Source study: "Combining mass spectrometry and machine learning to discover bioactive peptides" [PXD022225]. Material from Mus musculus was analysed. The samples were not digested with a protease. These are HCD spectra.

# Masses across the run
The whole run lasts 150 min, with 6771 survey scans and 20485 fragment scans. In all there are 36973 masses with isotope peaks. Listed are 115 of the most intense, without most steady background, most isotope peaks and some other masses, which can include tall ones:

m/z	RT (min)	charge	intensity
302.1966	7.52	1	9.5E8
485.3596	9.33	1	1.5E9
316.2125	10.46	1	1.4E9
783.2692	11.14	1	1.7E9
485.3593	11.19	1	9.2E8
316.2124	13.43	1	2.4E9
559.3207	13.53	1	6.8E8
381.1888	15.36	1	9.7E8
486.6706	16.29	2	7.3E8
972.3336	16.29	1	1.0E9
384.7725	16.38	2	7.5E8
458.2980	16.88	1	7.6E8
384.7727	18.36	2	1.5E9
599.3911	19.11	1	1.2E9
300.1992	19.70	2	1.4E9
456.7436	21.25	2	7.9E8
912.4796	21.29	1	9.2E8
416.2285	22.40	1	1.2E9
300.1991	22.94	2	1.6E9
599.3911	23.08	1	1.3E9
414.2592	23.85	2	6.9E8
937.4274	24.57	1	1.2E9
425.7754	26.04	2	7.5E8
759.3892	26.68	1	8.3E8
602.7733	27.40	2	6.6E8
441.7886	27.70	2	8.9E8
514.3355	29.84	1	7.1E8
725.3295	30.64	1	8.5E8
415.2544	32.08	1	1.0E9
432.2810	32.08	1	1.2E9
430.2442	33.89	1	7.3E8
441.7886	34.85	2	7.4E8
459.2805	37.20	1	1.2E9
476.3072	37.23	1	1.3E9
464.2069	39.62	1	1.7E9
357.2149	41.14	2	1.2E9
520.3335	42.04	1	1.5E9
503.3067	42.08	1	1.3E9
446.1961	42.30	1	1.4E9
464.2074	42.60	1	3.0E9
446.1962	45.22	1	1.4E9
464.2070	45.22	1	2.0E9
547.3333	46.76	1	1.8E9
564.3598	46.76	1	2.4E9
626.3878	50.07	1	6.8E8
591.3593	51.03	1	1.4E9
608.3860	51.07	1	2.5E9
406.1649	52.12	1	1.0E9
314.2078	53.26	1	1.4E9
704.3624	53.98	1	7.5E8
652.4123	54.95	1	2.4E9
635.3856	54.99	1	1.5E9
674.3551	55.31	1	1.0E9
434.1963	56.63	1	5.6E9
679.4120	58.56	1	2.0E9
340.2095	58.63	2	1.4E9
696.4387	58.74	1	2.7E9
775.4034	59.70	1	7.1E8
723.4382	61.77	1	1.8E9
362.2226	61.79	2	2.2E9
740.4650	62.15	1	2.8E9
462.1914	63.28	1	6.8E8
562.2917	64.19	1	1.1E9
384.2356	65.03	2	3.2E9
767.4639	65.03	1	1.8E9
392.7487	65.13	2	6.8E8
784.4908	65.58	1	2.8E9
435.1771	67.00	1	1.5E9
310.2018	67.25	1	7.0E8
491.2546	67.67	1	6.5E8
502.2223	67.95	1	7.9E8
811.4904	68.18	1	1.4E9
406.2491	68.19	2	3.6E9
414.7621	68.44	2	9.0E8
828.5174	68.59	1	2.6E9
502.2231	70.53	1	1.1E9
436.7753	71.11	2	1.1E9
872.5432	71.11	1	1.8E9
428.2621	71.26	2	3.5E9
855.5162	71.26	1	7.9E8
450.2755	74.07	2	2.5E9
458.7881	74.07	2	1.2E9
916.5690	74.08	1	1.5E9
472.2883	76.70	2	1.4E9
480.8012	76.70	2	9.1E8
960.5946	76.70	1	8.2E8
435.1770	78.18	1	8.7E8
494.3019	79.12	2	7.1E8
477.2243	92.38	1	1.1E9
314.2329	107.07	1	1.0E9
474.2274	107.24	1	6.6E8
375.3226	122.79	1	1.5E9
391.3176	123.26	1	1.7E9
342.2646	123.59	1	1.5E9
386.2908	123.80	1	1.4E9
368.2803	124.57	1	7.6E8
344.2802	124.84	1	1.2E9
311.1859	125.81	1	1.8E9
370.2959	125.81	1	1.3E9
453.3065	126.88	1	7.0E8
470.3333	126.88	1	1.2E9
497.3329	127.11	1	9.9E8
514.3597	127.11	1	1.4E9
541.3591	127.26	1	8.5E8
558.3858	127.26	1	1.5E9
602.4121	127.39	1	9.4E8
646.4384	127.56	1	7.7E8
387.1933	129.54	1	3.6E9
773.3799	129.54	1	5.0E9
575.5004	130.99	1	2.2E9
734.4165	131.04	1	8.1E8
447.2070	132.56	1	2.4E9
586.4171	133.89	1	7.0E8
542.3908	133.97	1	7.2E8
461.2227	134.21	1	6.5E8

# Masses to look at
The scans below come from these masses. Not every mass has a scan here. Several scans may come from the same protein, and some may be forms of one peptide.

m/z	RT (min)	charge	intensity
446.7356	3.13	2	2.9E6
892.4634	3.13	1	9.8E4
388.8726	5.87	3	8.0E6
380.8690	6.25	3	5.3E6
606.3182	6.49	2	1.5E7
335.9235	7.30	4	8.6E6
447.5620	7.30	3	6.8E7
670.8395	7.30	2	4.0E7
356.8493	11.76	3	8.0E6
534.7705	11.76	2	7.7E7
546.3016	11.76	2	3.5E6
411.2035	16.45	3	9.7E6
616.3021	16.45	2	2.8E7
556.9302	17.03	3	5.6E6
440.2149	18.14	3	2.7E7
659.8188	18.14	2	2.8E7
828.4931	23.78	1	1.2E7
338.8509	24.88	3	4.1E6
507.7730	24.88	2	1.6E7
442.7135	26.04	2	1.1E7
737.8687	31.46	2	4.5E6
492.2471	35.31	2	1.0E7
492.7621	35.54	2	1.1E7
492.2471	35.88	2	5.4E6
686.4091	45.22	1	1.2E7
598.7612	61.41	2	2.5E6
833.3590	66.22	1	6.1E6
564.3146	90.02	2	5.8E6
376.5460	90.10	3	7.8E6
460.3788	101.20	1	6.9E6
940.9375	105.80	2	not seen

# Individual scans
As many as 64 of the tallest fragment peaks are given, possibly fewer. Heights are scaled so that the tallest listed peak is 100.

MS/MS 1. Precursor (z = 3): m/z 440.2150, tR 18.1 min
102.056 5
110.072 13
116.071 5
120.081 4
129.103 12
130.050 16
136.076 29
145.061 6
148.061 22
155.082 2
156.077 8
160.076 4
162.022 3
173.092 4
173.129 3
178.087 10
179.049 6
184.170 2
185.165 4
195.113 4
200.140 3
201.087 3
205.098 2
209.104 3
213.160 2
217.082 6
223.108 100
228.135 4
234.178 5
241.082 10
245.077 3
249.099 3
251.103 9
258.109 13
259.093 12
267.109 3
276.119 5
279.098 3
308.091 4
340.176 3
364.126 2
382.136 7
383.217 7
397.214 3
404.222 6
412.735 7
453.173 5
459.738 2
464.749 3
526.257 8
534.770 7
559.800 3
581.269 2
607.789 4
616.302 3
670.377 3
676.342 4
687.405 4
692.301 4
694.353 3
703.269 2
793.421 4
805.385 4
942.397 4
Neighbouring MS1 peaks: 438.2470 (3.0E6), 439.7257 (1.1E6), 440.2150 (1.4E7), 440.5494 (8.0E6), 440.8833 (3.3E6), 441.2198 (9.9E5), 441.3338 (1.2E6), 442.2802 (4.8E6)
Assignments: {"y1": 148.061, "y2": 276.119, "y6": 687.405, "y7++": 412.735, "y9++": 534.770, "y10++": 616.302, "b2": 251.103, "b6": 703.269, "y1-H2O": 130.050, "y2-H2O": 258.109, "y2-NH3": 259.093, "y6-NH3": 670.377, "y7-NH3++": 404.222, "y9-NH3++": 526.257, "y10-NH3++": 607.789, "a2": 223.108, "LV-CO internal": 185.165, "AK internal": 200.140, "HA internal": 209.104, "LV internal": 213.160, "DE-CO internal": 217.082, "VQ internal": 228.135, "DE internal": 245.077, "EH-H2O internal": 249.099, "EH internal": 267.109, "YD internal": 279.098, "DEH-H2O internal": 364.126, "DEH internal": 382.136, "DEHA internal": 453.173, "immonium E": 102.056, "immonium H": 110.072, "immonium Y": 136.076}
First choice: SYDEHAKLVQE (confidence 99%)

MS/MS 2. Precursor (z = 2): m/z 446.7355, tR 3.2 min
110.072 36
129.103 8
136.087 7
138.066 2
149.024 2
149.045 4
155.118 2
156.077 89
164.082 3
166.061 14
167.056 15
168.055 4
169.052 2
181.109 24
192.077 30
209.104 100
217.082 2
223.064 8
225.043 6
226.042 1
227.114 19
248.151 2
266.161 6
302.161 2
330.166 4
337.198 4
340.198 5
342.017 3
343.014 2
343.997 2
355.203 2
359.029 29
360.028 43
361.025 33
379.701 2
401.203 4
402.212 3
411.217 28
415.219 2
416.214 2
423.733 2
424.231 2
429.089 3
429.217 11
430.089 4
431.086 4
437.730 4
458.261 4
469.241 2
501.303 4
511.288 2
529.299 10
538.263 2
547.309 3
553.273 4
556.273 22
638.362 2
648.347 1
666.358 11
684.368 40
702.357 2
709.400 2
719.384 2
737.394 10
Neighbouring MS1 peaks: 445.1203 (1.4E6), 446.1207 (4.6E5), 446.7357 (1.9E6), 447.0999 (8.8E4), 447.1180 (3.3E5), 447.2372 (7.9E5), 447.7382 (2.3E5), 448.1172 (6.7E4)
Assignments: {"y1": 156.077, "y2": 227.114, "y3": 340.198, "y4": 469.241, "y5": 556.273, "y6": 684.368, "y7++": 411.217, "b2": 209.104, "b3": 337.198, "b4": 424.231, "b5": 553.273, "b6": 666.358, "b7": 737.394, "y1-H2O": 138.066, "y5-H2O": 538.263, "y7-H2O++": 402.212, "b6-H2O": 648.347, "b7-H2O": 719.384, "a2": 181.109, "a6": 638.362, "a7": 709.400, "p-H2O++": 437.730, "SE internal": 217.082, "HK internal": 266.161, "SEI internal": 330.166, "SEIA internal": 401.203, "KSEI internal": 458.261, "immonium H": 110.072}
First choice: AHKSEIAH (confidence 99%)

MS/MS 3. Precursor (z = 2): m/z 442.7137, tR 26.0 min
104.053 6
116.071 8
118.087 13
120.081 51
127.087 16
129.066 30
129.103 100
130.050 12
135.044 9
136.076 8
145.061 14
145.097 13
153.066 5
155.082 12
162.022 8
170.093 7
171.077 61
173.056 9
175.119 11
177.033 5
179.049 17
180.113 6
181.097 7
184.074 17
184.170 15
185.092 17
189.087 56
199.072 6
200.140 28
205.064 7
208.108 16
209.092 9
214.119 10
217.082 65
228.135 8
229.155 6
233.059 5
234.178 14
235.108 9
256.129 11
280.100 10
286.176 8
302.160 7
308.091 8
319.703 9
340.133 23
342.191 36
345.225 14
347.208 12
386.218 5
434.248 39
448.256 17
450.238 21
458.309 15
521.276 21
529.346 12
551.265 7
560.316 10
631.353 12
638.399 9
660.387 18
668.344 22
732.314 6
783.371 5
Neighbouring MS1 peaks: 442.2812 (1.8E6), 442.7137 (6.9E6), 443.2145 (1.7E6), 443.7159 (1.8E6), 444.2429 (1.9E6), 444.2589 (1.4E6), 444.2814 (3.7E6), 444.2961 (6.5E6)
Assignments: {"y1": 118.087, "y4": 450.238, "y5": 521.276, "y6": 668.344, "y7": 783.371, "b2": 217.082, "b2-H2O": 199.072, "a2": 189.087, "FAK internal": 347.208, "FAKT internal": 448.256, "immonium F": 120.081}
First choice: TDFAKTCV (confidence 99%)

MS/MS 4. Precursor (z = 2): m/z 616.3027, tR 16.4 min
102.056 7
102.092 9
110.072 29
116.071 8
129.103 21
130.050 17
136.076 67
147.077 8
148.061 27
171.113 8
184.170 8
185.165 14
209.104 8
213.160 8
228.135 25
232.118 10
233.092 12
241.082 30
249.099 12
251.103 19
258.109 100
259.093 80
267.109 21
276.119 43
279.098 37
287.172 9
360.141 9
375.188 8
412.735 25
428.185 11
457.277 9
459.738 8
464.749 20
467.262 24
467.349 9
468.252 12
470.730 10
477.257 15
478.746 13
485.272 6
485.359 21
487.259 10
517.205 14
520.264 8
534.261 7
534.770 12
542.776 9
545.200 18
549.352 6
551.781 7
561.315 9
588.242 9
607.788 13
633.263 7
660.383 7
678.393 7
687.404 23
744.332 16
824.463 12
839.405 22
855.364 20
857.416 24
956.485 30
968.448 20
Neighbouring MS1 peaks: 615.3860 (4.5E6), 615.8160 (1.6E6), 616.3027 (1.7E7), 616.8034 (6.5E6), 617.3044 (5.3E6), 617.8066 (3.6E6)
Against scan 1, the neutral mass is about 87.03 Da lighter. Recurring here: scan 1's y1, y2, y6, y7++ and y9++.
Assignments: {"y1": 148.061, "y2": 276.119, "y3": 375.188, "y6": 687.404, "y7": 824.463, "y7++": 412.735, "y8++": 477.257, "y9++": 534.770, "b2": 279.098, "b4": 545.200, "b6": 744.332, "b7": 857.416, "b8": 956.485, "b8++": 478.746, "b9++": 542.776, "y1-H2O": 130.050, "y2-H2O": 258.109, "y2-NH3": 259.093, "y8-H2O++": 468.252, "b7-H2O": 839.405, "b9-NH3++": 534.261, "a2": 251.103, "a4": 517.205, "p-NH3++": 607.788, "LV-CO internal": 185.165, "HA internal": 209.104, "LV internal": 213.160, "VQ internal": 228.135, "EH-H2O internal": 249.099, "EH internal": 267.109, "immonium E": 102.056, "immonium H": 110.072, "immonium Y": 136.076}
First choice: YDEHAKLVQE (confidence 99%)

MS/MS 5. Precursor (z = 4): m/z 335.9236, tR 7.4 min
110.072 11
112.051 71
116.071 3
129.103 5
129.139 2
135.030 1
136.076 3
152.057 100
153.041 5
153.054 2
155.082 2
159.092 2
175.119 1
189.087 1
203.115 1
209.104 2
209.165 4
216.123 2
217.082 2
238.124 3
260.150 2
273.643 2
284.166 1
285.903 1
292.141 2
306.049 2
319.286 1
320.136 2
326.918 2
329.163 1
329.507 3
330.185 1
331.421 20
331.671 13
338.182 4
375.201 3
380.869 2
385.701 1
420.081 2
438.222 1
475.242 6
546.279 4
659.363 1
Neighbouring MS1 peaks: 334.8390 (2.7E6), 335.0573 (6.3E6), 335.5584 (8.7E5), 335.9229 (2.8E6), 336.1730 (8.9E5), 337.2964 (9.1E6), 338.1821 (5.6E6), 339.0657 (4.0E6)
Assignments: {"y2": 338.182, "y3": 475.242, "y3++": 238.124, "y4": 546.279, "y4++": 273.643, "y5": 659.363, "y5++": 330.185, "y7++": 438.222, "y9+++": 380.869, "y9++++": 285.903, "y6-H2O++": 385.701, "b3-H2O": 320.136, "p-H2O++++": 331.421, "immonium H": 110.072, "immonium Y": 136.076, "p-H2O++++ M+1": 331.671}
First choice: EAHKSEIAHRY (confidence 99%)

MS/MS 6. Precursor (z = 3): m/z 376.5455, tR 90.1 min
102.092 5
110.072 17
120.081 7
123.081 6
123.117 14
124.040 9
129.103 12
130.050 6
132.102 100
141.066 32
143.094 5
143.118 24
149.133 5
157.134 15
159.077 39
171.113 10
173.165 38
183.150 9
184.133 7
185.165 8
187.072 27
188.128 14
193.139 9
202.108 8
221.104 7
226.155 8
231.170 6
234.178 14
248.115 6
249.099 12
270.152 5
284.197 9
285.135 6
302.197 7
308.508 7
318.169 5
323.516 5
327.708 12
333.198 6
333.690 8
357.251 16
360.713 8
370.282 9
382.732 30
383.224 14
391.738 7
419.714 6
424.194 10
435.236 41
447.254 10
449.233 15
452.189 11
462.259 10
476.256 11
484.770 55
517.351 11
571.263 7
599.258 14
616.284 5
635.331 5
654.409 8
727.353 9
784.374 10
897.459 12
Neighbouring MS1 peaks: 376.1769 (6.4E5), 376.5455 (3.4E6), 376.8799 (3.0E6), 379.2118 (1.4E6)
Assignments: {"y1": 132.102, "y2": 231.170, "b2": 187.072, "b4": 452.189, "b5": 599.258, "b6": 727.353, "b7": 784.374, "b8": 897.459, "b8++": 449.233, "a2": 159.077, "a4": 424.194, "a5": 571.263, "immonium H": 110.072, "immonium F": 120.081}
First choice: GEQHFKGLVL (confidence 99%)

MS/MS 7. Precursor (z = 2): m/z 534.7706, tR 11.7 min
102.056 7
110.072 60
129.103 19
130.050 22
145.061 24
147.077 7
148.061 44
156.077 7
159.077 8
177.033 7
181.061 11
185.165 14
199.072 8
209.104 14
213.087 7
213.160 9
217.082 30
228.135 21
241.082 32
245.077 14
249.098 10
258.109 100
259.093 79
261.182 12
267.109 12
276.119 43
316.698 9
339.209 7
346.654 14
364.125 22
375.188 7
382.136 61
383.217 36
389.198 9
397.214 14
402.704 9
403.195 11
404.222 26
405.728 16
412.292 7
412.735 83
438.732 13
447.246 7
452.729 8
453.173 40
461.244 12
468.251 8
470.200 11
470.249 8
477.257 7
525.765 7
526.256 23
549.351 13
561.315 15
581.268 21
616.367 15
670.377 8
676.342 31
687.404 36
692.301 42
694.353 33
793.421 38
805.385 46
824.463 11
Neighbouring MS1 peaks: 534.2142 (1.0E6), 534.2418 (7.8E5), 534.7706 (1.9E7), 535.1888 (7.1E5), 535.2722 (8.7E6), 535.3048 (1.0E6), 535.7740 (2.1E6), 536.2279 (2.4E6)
Against scan 4, the neutral mass is about 163.06 Da lighter. The peaks in common include scan 4's y1, y2, y3, y6, y7, y7++ and y8++. Moved by the same mass, divided by the ion's charge: scan 4's b4 to 382.136 (b3 here), b6 to 581.268 (b5 here), b7 to 694.353 (b6 here), b8 to 793.421 (b7 here), b8++ to 397.214 (b7++ here).
Assignments: {"y1": 148.061, "y2": 276.119, "y3": 375.188, "y5": 616.367, "y6": 687.404, "y7": 824.463, "y7++": 412.735, "y8++": 477.257, "b2": 245.077, "b3": 382.136, "b4": 453.173, "b5": 581.268, "b6": 694.353, "b7": 793.421, "b7++": 397.214, "b8++": 461.244, "y1-H2O": 130.050, "y2-H2O": 258.109, "y2-NH3": 259.093, "y6-NH3": 670.377, "y7-NH3++": 404.222, "y8-H2O++": 468.251, "b3-H2O": 364.125, "b6-H2O": 676.342, "b8-NH3++": 452.729, "a2": 217.082, "p-H2O++": 525.765, "p-NH3++": 526.256, "LV-CO internal": 185.165, "HA internal": 209.104, "LV internal": 213.160, "VQ internal": 228.135, "EH-H2O internal": 249.098, "EH internal": 267.109, "AKLV internal": 412.292, "immonium E": 102.056, "immonium H": 110.072}
First choice: DEHAKLVQE (confidence 99%)

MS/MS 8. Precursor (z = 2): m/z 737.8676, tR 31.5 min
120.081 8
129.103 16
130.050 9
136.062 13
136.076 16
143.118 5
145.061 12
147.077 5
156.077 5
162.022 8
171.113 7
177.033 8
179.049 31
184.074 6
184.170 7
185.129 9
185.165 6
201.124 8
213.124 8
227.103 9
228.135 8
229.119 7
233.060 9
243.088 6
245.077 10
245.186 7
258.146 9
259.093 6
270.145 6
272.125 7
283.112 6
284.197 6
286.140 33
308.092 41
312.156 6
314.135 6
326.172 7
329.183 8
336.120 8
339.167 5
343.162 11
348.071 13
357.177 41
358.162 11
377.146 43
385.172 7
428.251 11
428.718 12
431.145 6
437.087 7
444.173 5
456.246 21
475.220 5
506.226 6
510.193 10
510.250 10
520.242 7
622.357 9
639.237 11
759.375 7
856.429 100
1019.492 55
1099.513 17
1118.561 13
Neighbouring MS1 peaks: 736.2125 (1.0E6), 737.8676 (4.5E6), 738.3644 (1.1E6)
Assignments: {"y8": 759.375, "y9": 856.429, "y9++": 428.718, "y10": 1019.492, "y10++": 510.250, "y11": 1118.561, "b3": 286.140, "b4": 357.177, "b5": 456.246, "b4-H2O": 339.167, "a2": 145.061, "a3": 258.146, "a4": 329.183, "a5": 428.251, "IAV internal": 284.197, "immonium Y": 136.076}
First choice: GDIAVYPSGNARPTG (confidence 90%)

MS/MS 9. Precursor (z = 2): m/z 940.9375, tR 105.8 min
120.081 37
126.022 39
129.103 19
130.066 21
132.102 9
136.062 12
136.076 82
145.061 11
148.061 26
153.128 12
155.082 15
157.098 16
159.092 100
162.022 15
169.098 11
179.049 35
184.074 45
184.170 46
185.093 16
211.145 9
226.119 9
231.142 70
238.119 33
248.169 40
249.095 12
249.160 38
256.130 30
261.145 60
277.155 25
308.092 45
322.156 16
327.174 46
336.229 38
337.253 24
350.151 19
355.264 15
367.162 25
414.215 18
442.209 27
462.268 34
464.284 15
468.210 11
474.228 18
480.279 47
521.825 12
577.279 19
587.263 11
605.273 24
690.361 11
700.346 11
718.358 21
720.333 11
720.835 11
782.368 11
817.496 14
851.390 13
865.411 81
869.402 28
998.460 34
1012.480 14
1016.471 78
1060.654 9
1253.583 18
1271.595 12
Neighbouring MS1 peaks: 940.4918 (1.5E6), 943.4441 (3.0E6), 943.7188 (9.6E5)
Assignments: {"y1": 148.061, "y2": 261.145, "y7": 865.411, "y8": 1012.480, "b2": 185.093, "b9": 869.402, "b10": 1016.471, "b13": 1271.595, "b9-H2O": 851.390, "b10-H2O": 998.460, "b13-H2O": 1253.583, "a2": 157.098, "PGT-H2O internal": 238.119, "PGT internal": 256.130, "PPGD internal": 367.162, "PGTW internal": 442.209, "PPGDT internal": 468.210, "PGTWY internal": 605.273, "PGTWYL internal": 718.358, "immonium F": 120.081, "immonium Y": 136.076, "immonium W": 159.092}
First choice: SPPGDTSNLFPGTWYLE (confidence 90%)

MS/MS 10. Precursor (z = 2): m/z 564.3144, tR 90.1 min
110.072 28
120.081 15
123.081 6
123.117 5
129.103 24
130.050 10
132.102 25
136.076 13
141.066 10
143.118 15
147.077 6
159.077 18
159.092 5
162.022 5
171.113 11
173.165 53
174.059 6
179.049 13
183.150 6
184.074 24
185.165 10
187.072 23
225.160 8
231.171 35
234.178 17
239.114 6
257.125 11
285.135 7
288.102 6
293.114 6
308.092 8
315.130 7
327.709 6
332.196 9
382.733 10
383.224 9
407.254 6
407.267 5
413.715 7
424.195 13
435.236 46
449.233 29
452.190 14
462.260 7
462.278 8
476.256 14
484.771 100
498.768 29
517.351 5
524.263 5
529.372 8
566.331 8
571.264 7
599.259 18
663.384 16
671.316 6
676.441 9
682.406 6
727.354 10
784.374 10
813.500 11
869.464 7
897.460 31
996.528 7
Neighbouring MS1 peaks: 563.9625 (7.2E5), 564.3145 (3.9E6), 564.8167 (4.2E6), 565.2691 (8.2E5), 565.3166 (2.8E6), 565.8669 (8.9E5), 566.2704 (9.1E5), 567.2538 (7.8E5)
The same neutral mass as scan 6, at another charge and at about the same time. The peaks in common include that scan's b4, b5, b6, b7, b8, b8++, y1 and y2.
Assignments: {"y1": 132.102, "y2": 231.171, "y5": 529.372, "y6": 676.441, "y7": 813.500, "y7++": 407.254, "b2": 187.072, "b3": 315.130, "b4": 452.190, "b5": 599.259, "b6": 727.354, "b7": 784.374, "b8": 897.460, "b8++": 449.233, "b9": 996.528, "b9++": 498.768, "a2": 159.077, "a4": 424.195, "a5": 571.264, "a8": 869.464, "immonium H": 110.072, "immonium F": 120.081}
First choice: GEQHFKGLVL (confidence 99%)

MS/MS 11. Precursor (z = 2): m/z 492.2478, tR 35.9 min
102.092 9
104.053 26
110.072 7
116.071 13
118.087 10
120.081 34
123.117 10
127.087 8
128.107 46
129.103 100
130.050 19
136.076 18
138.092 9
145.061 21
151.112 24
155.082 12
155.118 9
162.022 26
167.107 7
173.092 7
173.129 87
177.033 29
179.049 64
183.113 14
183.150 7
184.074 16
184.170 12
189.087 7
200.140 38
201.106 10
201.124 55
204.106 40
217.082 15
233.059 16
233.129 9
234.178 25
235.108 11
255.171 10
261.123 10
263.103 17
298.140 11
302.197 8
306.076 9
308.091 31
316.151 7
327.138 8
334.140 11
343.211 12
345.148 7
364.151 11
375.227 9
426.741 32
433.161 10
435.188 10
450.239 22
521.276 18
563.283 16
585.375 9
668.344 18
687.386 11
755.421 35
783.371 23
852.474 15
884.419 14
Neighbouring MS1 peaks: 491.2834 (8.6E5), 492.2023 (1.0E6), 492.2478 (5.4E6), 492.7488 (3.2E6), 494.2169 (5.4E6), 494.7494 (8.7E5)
Against scan 3, this peptide measures about 99.07 Da heavier. Shared peaks include scan 3's y1, y4, y5, y6 and y7. Moved by the same mass: scan 3's b2 to 316.151 (b3 here).
Assignments: {"y1": 118.087, "y4": 450.239, "y5": 521.276, "y6": 668.344, "y7": 783.371, "y8": 884.419, "b2": 201.124, "b3": 316.151, "b2-H2O": 183.113, "b3-H2O": 298.140, "a2": 173.129, "DFA internal": 334.140, "TDF internal": 364.151, "TDFA internal": 435.188, "immonium F": 120.081}
First choice: VTDFAKTCV (confidence 99%)

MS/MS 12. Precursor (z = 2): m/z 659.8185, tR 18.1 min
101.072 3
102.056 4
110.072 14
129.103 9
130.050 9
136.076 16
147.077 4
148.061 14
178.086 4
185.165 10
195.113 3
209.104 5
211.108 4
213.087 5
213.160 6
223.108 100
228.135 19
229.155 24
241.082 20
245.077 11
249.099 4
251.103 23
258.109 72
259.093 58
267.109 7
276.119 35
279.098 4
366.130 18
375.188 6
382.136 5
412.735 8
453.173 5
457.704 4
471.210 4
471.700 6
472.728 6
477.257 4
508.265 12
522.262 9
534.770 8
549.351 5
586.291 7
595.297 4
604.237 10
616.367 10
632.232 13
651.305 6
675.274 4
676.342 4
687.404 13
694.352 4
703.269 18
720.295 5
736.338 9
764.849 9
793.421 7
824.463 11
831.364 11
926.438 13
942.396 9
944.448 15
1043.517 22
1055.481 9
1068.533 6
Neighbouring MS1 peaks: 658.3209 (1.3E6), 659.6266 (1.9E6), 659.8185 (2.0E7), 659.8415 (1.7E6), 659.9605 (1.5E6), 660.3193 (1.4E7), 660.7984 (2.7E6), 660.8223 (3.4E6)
Same neutral mass as scan 1, at another charge and at about the same time. Shared peaks include that scan's b2, b6, y1, y2, y6, y7++ and y9++.
Assignments: {"y1": 148.061, "y2": 276.119, "y3": 375.188, "y5": 616.367, "y6": 687.404, "y7": 824.463, "y7++": 412.735, "y8++": 477.257, "y9": 1068.533, "y9++": 534.770, "b2": 251.103, "b3": 366.130, "b5": 632.232, "b6": 703.269, "b7": 831.364, "b8": 944.448, "b8++": 472.728, "b9": 1043.517, "b9++": 522.262, "b10++": 586.291, "y1-H2O": 130.050, "y2-H2O": 258.109, "y2-NH3": 259.093, "b8-H2O": 926.438, "a2": 223.108, "a5": 604.237, "a6": 675.274, "p-NH3++": 651.305, "LV-CO internal": 185.165, "HA internal": 209.104, "LV internal": 213.160, "VQ internal": 228.135, "DE internal": 245.077, "EH-H2O internal": 249.099, "EH internal": 267.109, "YD internal": 279.098, "DEH internal": 382.136, "DEHA internal": 453.173, "immonium Q": 101.072, "immonium E": 102.056, "immonium H": 110.072, "immonium Y": 136.076}
First choice: SYDEHAKLVQE (confidence 99%)

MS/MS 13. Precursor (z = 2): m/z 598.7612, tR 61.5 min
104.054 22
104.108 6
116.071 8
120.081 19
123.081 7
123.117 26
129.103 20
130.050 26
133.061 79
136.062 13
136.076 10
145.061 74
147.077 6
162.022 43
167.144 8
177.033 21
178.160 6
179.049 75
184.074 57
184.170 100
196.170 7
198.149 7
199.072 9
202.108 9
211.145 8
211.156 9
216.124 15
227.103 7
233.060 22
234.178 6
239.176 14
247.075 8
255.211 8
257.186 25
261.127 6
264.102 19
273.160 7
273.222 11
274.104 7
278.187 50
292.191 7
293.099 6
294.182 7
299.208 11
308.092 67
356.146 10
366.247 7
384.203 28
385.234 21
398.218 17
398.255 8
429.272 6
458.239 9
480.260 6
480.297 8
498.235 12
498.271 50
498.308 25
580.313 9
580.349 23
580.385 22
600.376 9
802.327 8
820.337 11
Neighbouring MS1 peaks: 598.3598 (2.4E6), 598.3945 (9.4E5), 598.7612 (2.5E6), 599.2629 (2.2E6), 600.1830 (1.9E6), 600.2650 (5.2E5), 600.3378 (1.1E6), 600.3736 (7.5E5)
Assignments: {"y1": 133.061, "y2": 264.102, "b7": 820.337, "y2-NH3": 247.075, "b7-H2O": 802.327, "immonium M": 104.054, "immonium F": 120.081}
First choice: SPEEFTEIMN (confidence 90%)

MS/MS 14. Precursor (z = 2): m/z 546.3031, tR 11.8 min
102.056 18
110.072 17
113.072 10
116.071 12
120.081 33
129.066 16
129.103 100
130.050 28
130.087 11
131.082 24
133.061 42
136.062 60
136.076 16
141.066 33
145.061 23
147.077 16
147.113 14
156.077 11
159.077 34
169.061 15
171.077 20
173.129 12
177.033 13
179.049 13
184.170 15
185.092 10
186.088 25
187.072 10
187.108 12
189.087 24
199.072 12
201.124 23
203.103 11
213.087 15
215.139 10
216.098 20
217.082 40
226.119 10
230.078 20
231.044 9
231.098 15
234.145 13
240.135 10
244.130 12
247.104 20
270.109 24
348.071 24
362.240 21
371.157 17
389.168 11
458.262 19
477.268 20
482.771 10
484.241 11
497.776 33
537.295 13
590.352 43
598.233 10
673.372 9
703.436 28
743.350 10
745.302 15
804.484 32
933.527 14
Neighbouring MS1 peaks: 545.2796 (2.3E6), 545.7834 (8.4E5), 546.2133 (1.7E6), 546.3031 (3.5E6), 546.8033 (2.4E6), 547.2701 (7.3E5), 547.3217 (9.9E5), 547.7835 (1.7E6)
Assignments: {"y1": 147.113, "y2": 234.145, "y3": 362.240, "y4": 477.268, "y5": 590.352, "y6": 703.436, "y7": 804.484, "y8": 933.527, "b2": 159.077, "b4": 389.168, "y1-H2O": 129.103, "y1-NH3": 130.087, "y8-H2O++": 458.262, "b2-H2O": 141.066, "b3-H2O": 270.109, "b4-H2O": 371.157, "b5-H2O": 484.241, "a2": 131.082, "p-H2O++": 537.295, "immonium E": 102.056}
First choice: GTETIIDKSK (confidence 99%)

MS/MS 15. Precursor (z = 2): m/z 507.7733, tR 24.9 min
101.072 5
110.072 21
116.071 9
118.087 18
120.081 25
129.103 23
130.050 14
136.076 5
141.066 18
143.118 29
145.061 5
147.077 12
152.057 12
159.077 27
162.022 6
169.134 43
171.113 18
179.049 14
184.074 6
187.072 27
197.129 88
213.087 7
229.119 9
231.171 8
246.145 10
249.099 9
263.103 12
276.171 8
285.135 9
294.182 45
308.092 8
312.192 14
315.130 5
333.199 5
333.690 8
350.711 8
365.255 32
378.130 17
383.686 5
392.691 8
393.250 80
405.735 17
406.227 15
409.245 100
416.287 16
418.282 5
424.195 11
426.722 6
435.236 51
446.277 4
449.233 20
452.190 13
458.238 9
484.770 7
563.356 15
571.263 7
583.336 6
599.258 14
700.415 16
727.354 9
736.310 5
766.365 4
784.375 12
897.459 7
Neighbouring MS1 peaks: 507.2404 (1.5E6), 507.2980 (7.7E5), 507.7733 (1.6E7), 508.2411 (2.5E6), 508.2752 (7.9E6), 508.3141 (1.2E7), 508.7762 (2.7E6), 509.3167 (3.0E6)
Against scan 10, the neutral mass is about 113.08 Da lighter. Shared peaks include scan 10's b2, b3, b4, b5, b6, b7, b8 and b8++. Shifted by that mass, divided by the ion's charge: that scan's y2 to 118.087 (y1 here), y5 to 416.287 (y4 here), y6 to 563.356 (y5 here), y7 to 700.415 (y6 here), y7++ to 350.711 (y6++ here).
Assignments: {"y1": 118.087, "y2": 231.171, "y4": 416.287, "y5": 563.356, "y6": 700.415, "y6++": 350.711, "b2": 187.072, "b3": 315.130, "b4": 452.190, "b5": 599.258, "b6": 727.354, "b7": 784.375, "b7++": 392.691, "b8": 897.459, "b8++": 449.233, "y7-NH3++": 406.227, "b7-H2O": 766.365, "b7-H2O++": 383.686, "a2": 159.077, "a4": 424.195, "a5": 571.263, "FKGL internal": 446.277, "immonium Q": 101.072, "immonium H": 110.072, "immonium F": 120.081}
First choice: GEQHFKGLV (confidence 99%)

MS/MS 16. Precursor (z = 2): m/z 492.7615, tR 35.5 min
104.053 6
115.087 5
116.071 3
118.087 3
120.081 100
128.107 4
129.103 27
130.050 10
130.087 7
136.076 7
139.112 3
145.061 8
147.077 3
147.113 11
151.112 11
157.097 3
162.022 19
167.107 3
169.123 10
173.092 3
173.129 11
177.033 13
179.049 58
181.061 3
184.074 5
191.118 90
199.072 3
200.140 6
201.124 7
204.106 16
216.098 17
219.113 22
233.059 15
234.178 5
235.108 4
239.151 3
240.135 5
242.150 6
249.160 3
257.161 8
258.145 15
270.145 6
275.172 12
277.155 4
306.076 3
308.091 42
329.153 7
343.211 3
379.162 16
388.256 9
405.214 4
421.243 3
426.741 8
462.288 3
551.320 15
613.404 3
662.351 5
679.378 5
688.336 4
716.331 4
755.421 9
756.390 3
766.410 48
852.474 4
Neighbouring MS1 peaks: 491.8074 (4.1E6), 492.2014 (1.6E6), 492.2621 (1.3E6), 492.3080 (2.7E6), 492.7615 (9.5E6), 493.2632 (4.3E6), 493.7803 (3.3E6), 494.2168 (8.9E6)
Assignments: {"y1": 147.113, "y2": 275.172, "y3": 388.256, "y4": 551.320, "y5": 679.378, "y6": 766.410, "b2": 219.113, "y1-H2O": 129.103, "y1-NH3": 130.087, "y2-H2O": 257.161, "y2-NH3": 258.145, "y5-NH3": 662.351, "a2": 191.118, "SQ internal": 216.098, "FS internal": 235.108, "LQ internal": 242.150, "YL-CO internal": 249.160, "YL internal": 277.155, "SQY internal": 379.162, "QYL internal": 405.214, "immonium F": 120.081, "immonium Y": 136.076}
First choice: AFSQYLQK (confidence 99%)

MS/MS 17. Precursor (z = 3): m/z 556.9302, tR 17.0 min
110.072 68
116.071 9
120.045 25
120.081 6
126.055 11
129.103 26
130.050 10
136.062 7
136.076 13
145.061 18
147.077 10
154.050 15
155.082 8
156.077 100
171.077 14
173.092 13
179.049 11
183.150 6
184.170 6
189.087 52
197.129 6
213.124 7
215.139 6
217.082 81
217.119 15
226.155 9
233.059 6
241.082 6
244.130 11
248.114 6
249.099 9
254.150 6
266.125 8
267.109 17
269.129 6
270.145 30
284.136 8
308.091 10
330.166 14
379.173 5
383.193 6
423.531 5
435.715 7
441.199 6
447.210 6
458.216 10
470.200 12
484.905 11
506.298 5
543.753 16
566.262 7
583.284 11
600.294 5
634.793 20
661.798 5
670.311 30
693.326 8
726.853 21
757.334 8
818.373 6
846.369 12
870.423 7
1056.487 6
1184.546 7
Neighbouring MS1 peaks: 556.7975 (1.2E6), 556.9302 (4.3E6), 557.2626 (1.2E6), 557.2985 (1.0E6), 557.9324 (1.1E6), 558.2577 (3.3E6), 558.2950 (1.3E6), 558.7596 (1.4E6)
Assignments: {"y1": 156.077, "y2": 284.136, "y4": 470.200, "y5": 583.284, "y9++": 566.262, "y10++": 634.793, "y11++": 670.311, "y11+++": 447.210, "y12++": 726.853, "y12+++": 484.905, "b2": 217.082, "b3": 330.166, "b9++": 543.753, "b10++": 600.294, "b12++": 693.326, "y2-H2O": 266.125, "y2-NH3": 267.109, "y11-NH3++": 661.798, "b4-H2O": 383.193, "a2": 189.087, "immonium H": 110.072, "immonium Y": 136.076}
First choice: SEIAHRYNDLGEQH (confidence 99%)

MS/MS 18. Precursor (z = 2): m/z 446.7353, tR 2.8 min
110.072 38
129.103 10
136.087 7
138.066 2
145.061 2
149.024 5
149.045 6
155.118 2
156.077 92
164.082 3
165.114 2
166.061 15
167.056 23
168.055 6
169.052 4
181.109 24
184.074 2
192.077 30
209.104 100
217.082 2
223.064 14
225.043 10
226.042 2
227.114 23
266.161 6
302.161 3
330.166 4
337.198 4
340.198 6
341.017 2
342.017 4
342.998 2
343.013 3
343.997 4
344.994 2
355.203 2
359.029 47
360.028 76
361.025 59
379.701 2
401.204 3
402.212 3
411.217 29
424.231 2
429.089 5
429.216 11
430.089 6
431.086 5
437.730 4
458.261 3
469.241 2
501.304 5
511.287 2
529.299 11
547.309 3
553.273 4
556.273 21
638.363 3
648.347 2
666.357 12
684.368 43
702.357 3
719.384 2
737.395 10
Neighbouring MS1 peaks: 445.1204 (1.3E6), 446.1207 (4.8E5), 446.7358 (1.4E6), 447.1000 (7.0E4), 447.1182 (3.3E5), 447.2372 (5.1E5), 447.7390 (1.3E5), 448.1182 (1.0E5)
The same precursor as scan 2 and at about the same time. Shared peaks include scan 2's b7, y1, y2, y3, y4, y5, y6 and y7++.
Assignments: {"y1": 156.077, "y2": 227.114, "y3": 340.198, "y4": 469.241, "y5": 556.273, "y6": 684.368, "y7++": 411.217, "b2": 209.104, "b3": 337.198, "b4": 424.231, "b5": 553.273, "b6": 666.357, "b7": 737.395, "y1-H2O": 138.066, "y7-H2O++": 402.212, "b6-H2O": 648.347, "b7-H2O": 719.384, "a2": 181.109, "a6": 638.363, "p-H2O++": 437.730, "SE internal": 217.082, "HK internal": 266.161, "SEI internal": 330.166, "SEIA internal": 401.204, "KSEI internal": 458.261, "immonium H": 110.072}
First choice: AHKSEIAH (confidence 99%)

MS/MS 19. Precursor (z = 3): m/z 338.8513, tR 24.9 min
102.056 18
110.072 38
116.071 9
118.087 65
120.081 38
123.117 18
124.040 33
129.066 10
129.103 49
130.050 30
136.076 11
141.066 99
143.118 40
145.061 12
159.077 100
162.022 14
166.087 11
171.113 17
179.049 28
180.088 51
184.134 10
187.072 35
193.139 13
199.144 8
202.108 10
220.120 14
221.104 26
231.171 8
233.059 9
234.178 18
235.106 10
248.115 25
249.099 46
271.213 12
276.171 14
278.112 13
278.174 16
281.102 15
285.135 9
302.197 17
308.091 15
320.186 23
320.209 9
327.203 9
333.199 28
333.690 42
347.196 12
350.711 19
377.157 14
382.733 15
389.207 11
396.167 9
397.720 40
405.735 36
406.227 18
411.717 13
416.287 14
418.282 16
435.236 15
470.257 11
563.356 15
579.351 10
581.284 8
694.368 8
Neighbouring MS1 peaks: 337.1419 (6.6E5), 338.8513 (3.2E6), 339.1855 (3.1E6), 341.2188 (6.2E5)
Same neutral mass as scan 15, in a different charge state and at about the same time. Shared peaks include scan 15's b2, y1, y2, y4, y5 and y6++.
Assignments: {"y1": 118.087, "y2": 231.171, "y4": 416.287, "y5": 563.356, "y6++": 350.711, "b2": 187.072, "y7-NH3++": 406.227, "y8-H2O++": 470.257, "a2": 159.077, "immonium E": 102.056, "immonium H": 110.072, "immonium F": 120.081}
First choice: GEQHFKGLV (confidence 99%)

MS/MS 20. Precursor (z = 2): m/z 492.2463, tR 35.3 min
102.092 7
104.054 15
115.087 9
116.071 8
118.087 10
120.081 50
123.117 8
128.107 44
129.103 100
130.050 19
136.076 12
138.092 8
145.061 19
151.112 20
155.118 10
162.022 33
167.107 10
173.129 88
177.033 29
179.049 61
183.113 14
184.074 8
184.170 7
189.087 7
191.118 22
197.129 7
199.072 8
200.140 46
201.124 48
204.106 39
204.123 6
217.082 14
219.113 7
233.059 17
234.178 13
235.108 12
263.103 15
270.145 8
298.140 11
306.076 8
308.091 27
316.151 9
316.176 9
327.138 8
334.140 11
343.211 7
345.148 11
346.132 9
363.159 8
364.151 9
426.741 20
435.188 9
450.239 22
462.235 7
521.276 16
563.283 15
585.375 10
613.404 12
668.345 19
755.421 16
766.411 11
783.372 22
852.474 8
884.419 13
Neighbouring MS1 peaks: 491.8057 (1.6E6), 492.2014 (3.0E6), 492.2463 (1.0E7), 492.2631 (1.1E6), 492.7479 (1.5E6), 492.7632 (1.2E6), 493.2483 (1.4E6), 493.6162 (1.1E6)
The same precursor as scan 11. The peaks in common include that scan's b2, b3, y1, y4, y5, y6, y7 and y8.
Assignments: {"y1": 118.087, "y4": 450.239, "y5": 521.276, "y6": 668.345, "y7": 783.372, "y8": 884.419, "b2": 201.124, "b3": 316.151, "b2-H2O": 183.113, "b3-H2O": 298.140, "a2": 173.129, "DFA internal": 334.140, "TDF internal": 364.151, "TDFA internal": 435.188, "DFAK internal": 462.235, "immonium F": 120.081}
First choice: VTDFAKTCV (confidence 99%)

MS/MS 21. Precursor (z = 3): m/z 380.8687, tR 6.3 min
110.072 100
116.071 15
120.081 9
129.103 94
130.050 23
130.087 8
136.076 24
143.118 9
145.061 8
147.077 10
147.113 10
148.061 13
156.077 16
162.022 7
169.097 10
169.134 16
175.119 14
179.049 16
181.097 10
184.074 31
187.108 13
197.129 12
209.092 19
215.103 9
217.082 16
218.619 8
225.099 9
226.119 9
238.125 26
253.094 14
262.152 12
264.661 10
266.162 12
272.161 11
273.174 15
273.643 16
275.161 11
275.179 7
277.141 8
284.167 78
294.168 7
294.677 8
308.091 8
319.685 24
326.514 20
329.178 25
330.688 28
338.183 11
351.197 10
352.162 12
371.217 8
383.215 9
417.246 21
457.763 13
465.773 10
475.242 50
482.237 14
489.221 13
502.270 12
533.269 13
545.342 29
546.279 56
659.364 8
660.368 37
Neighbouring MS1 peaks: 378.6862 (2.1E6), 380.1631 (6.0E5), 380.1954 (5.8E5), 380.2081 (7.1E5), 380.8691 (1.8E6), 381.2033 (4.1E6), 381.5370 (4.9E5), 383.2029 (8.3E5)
Relative to scan 5, the neutral mass is about 200.08 Da lighter. Shared peaks include scan 5's y2, y3, y3++, y4, y4++ and y5.
Assignments: {"y2": 338.183, "y3": 475.242, "y3++": 238.125, "y4": 546.279, "y4++": 273.643, "y5": 659.364, "y8++": 502.270, "b2": 266.162, "b4": 482.237, "immonium H": 110.072, "immonium Y": 136.076}
First choice: HKSEIAHRY (confidence 99%)

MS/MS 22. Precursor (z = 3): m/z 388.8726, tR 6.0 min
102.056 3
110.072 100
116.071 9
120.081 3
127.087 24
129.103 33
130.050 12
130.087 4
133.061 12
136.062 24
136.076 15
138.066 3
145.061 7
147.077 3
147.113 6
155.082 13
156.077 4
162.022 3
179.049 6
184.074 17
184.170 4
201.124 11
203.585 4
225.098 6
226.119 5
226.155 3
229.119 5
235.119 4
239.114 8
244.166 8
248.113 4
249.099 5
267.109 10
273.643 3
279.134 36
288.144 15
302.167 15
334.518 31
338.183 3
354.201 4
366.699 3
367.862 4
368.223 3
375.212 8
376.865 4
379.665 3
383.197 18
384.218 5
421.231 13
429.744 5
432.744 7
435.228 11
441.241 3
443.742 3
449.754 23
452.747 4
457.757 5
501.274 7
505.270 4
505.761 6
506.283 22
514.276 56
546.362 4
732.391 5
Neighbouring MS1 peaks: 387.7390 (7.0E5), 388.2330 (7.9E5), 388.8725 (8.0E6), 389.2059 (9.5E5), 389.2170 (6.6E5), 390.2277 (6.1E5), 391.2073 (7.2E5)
Assignments: {"y2": 279.134, "y7++": 449.754, "y8++": 514.276, "b2": 267.109, "b6++": 375.212, "b7++": 443.742, "y7-NH3++": 441.241, "y8-H2O++": 505.270, "y8-NH3++": 505.761, "b2-H2O": 249.099, "b6-NH3": 732.391, "b6-NH3++": 366.699, "b7-NH3++": 435.228, "a2": 239.114, "a3": 338.183, "p-NH3+++": 383.197, "EV-CO internal": 201.124, "EV internal": 229.119, "HP internal": 235.119, "immonium E": 102.056, "immonium H": 110.072, "immonium Y": 136.076}
First choice: HEVARRHPY (confidence 98%)

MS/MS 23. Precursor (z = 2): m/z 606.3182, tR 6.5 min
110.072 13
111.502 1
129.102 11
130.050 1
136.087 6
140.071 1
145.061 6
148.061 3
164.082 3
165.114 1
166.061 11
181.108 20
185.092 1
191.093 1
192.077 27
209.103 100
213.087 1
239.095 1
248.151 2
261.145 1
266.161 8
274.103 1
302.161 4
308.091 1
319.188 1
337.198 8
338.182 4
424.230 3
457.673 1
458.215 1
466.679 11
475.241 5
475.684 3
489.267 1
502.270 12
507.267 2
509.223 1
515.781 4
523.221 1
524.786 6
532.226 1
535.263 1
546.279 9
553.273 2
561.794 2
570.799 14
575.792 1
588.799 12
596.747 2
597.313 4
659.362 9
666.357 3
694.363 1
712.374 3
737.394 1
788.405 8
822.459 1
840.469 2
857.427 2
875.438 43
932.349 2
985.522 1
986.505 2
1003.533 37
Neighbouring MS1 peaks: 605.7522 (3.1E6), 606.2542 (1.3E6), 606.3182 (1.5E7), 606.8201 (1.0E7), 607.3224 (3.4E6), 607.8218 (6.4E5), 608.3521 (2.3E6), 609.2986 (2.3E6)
Compared with scan 21, the neutral mass is about 71.04 Da heavier. Shared peaks include that scan's y2, y3, y4, y5 and y8++. Shifted by that mass: that scan's b2 to 337.198 (b3 here), b4 to 553.273 (b5 here).
Assignments: {"y2": 338.182, "y3": 475.241, "y4": 546.279, "y5": 659.362, "y6": 788.405, "y7": 875.438, "y8": 1003.533, "y8++": 502.270, "y9++": 570.799, "b2": 209.103, "b3": 337.198, "b4": 424.230, "b5": 553.273, "b6": 666.357, "b7": 737.394, "b9++": 515.781, "y3-NH3": 458.215, "y8-H2O": 985.522, "y8-NH3": 986.505, "y9-H2O++": 561.794, "b2-H2O": 191.093, "b3-H2O": 319.188, "b5-H2O": 535.263, "b8-NH3": 857.427, "b9-NH3++": 507.267, "a2": 181.108, "p-H2O++": 597.313, "HK internal": 266.161, "immonium H": 110.072}
First choice: AHKSEIAHRY (confidence 99%)

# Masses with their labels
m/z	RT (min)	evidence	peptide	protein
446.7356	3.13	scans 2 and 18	AHKSEIAH	Alb
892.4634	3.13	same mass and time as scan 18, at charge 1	AHKSEIAH	Alb
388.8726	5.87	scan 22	HEVARRHPY	Alb
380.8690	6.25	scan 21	HKSEIAHRY	Alb
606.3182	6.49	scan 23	AHKSEIAHRY	Alb
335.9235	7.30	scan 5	EAHKSEIAHRY	Alb
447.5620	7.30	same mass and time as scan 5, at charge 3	EAHKSEIAHRY	Alb
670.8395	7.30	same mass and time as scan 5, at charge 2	EAHKSEIAHRY	Alb
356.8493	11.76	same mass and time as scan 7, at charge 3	DEHAKLVQE	Alb
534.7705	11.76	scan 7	DEHAKLVQE	Alb
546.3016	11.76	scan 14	GTETIIDKSK	Hmgcs2 (or a close relative)
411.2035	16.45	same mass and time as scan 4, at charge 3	YDEHAKLVQE	Alb
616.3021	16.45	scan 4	YDEHAKLVQE	Alb
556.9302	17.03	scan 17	SEIAHRYNDLGEQH	Alb
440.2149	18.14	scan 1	SYDEHAKLVQE	Alb
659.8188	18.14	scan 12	SYDEHAKLVQE	Alb
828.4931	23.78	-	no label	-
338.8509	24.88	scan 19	GEQHFKGLV	Alb
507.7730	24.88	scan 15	GEQHFKGLV	Alb
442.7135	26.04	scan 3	TDFAKTCV	Alb
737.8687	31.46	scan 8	GDIAVYPSGNARPTG	Hmgcs2
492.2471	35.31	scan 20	VTDFAKTCV	Alb
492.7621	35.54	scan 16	AFSQYLQK	Alb
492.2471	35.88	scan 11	VTDFAKTCV	Alb
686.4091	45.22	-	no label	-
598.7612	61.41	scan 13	SPEEFTEIMN	Hmgcs2
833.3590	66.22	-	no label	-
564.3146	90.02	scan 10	GEQHFKGLVL	Alb
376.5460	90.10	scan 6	GEQHFKGLVL	Alb
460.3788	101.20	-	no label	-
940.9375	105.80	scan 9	SPPGDTSNLFPGTWYLE	Hmgcs2

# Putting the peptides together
- Scans 1, 2, 3, 4, 5, 6, 7, 10, 11, 12, 15, 16, 17, 18, 19, 20, 21, 22 and 23: 14 peptides of Albumin (Alb, P07724). These scans cover residues 25-48, 50-57, 59-78 and 164-172 of its 608 residues.
- Scans 8, 9, 13 and 14: 4 peptides of Hydroxymethylglutaryl-CoA synthase, mitochondrial (Hmgcs2, P54869). These scans cover residues 130-139, 195-209, 456-465 and 477-493 of its 508 residues. 1 of the peptides could also come from a close relative.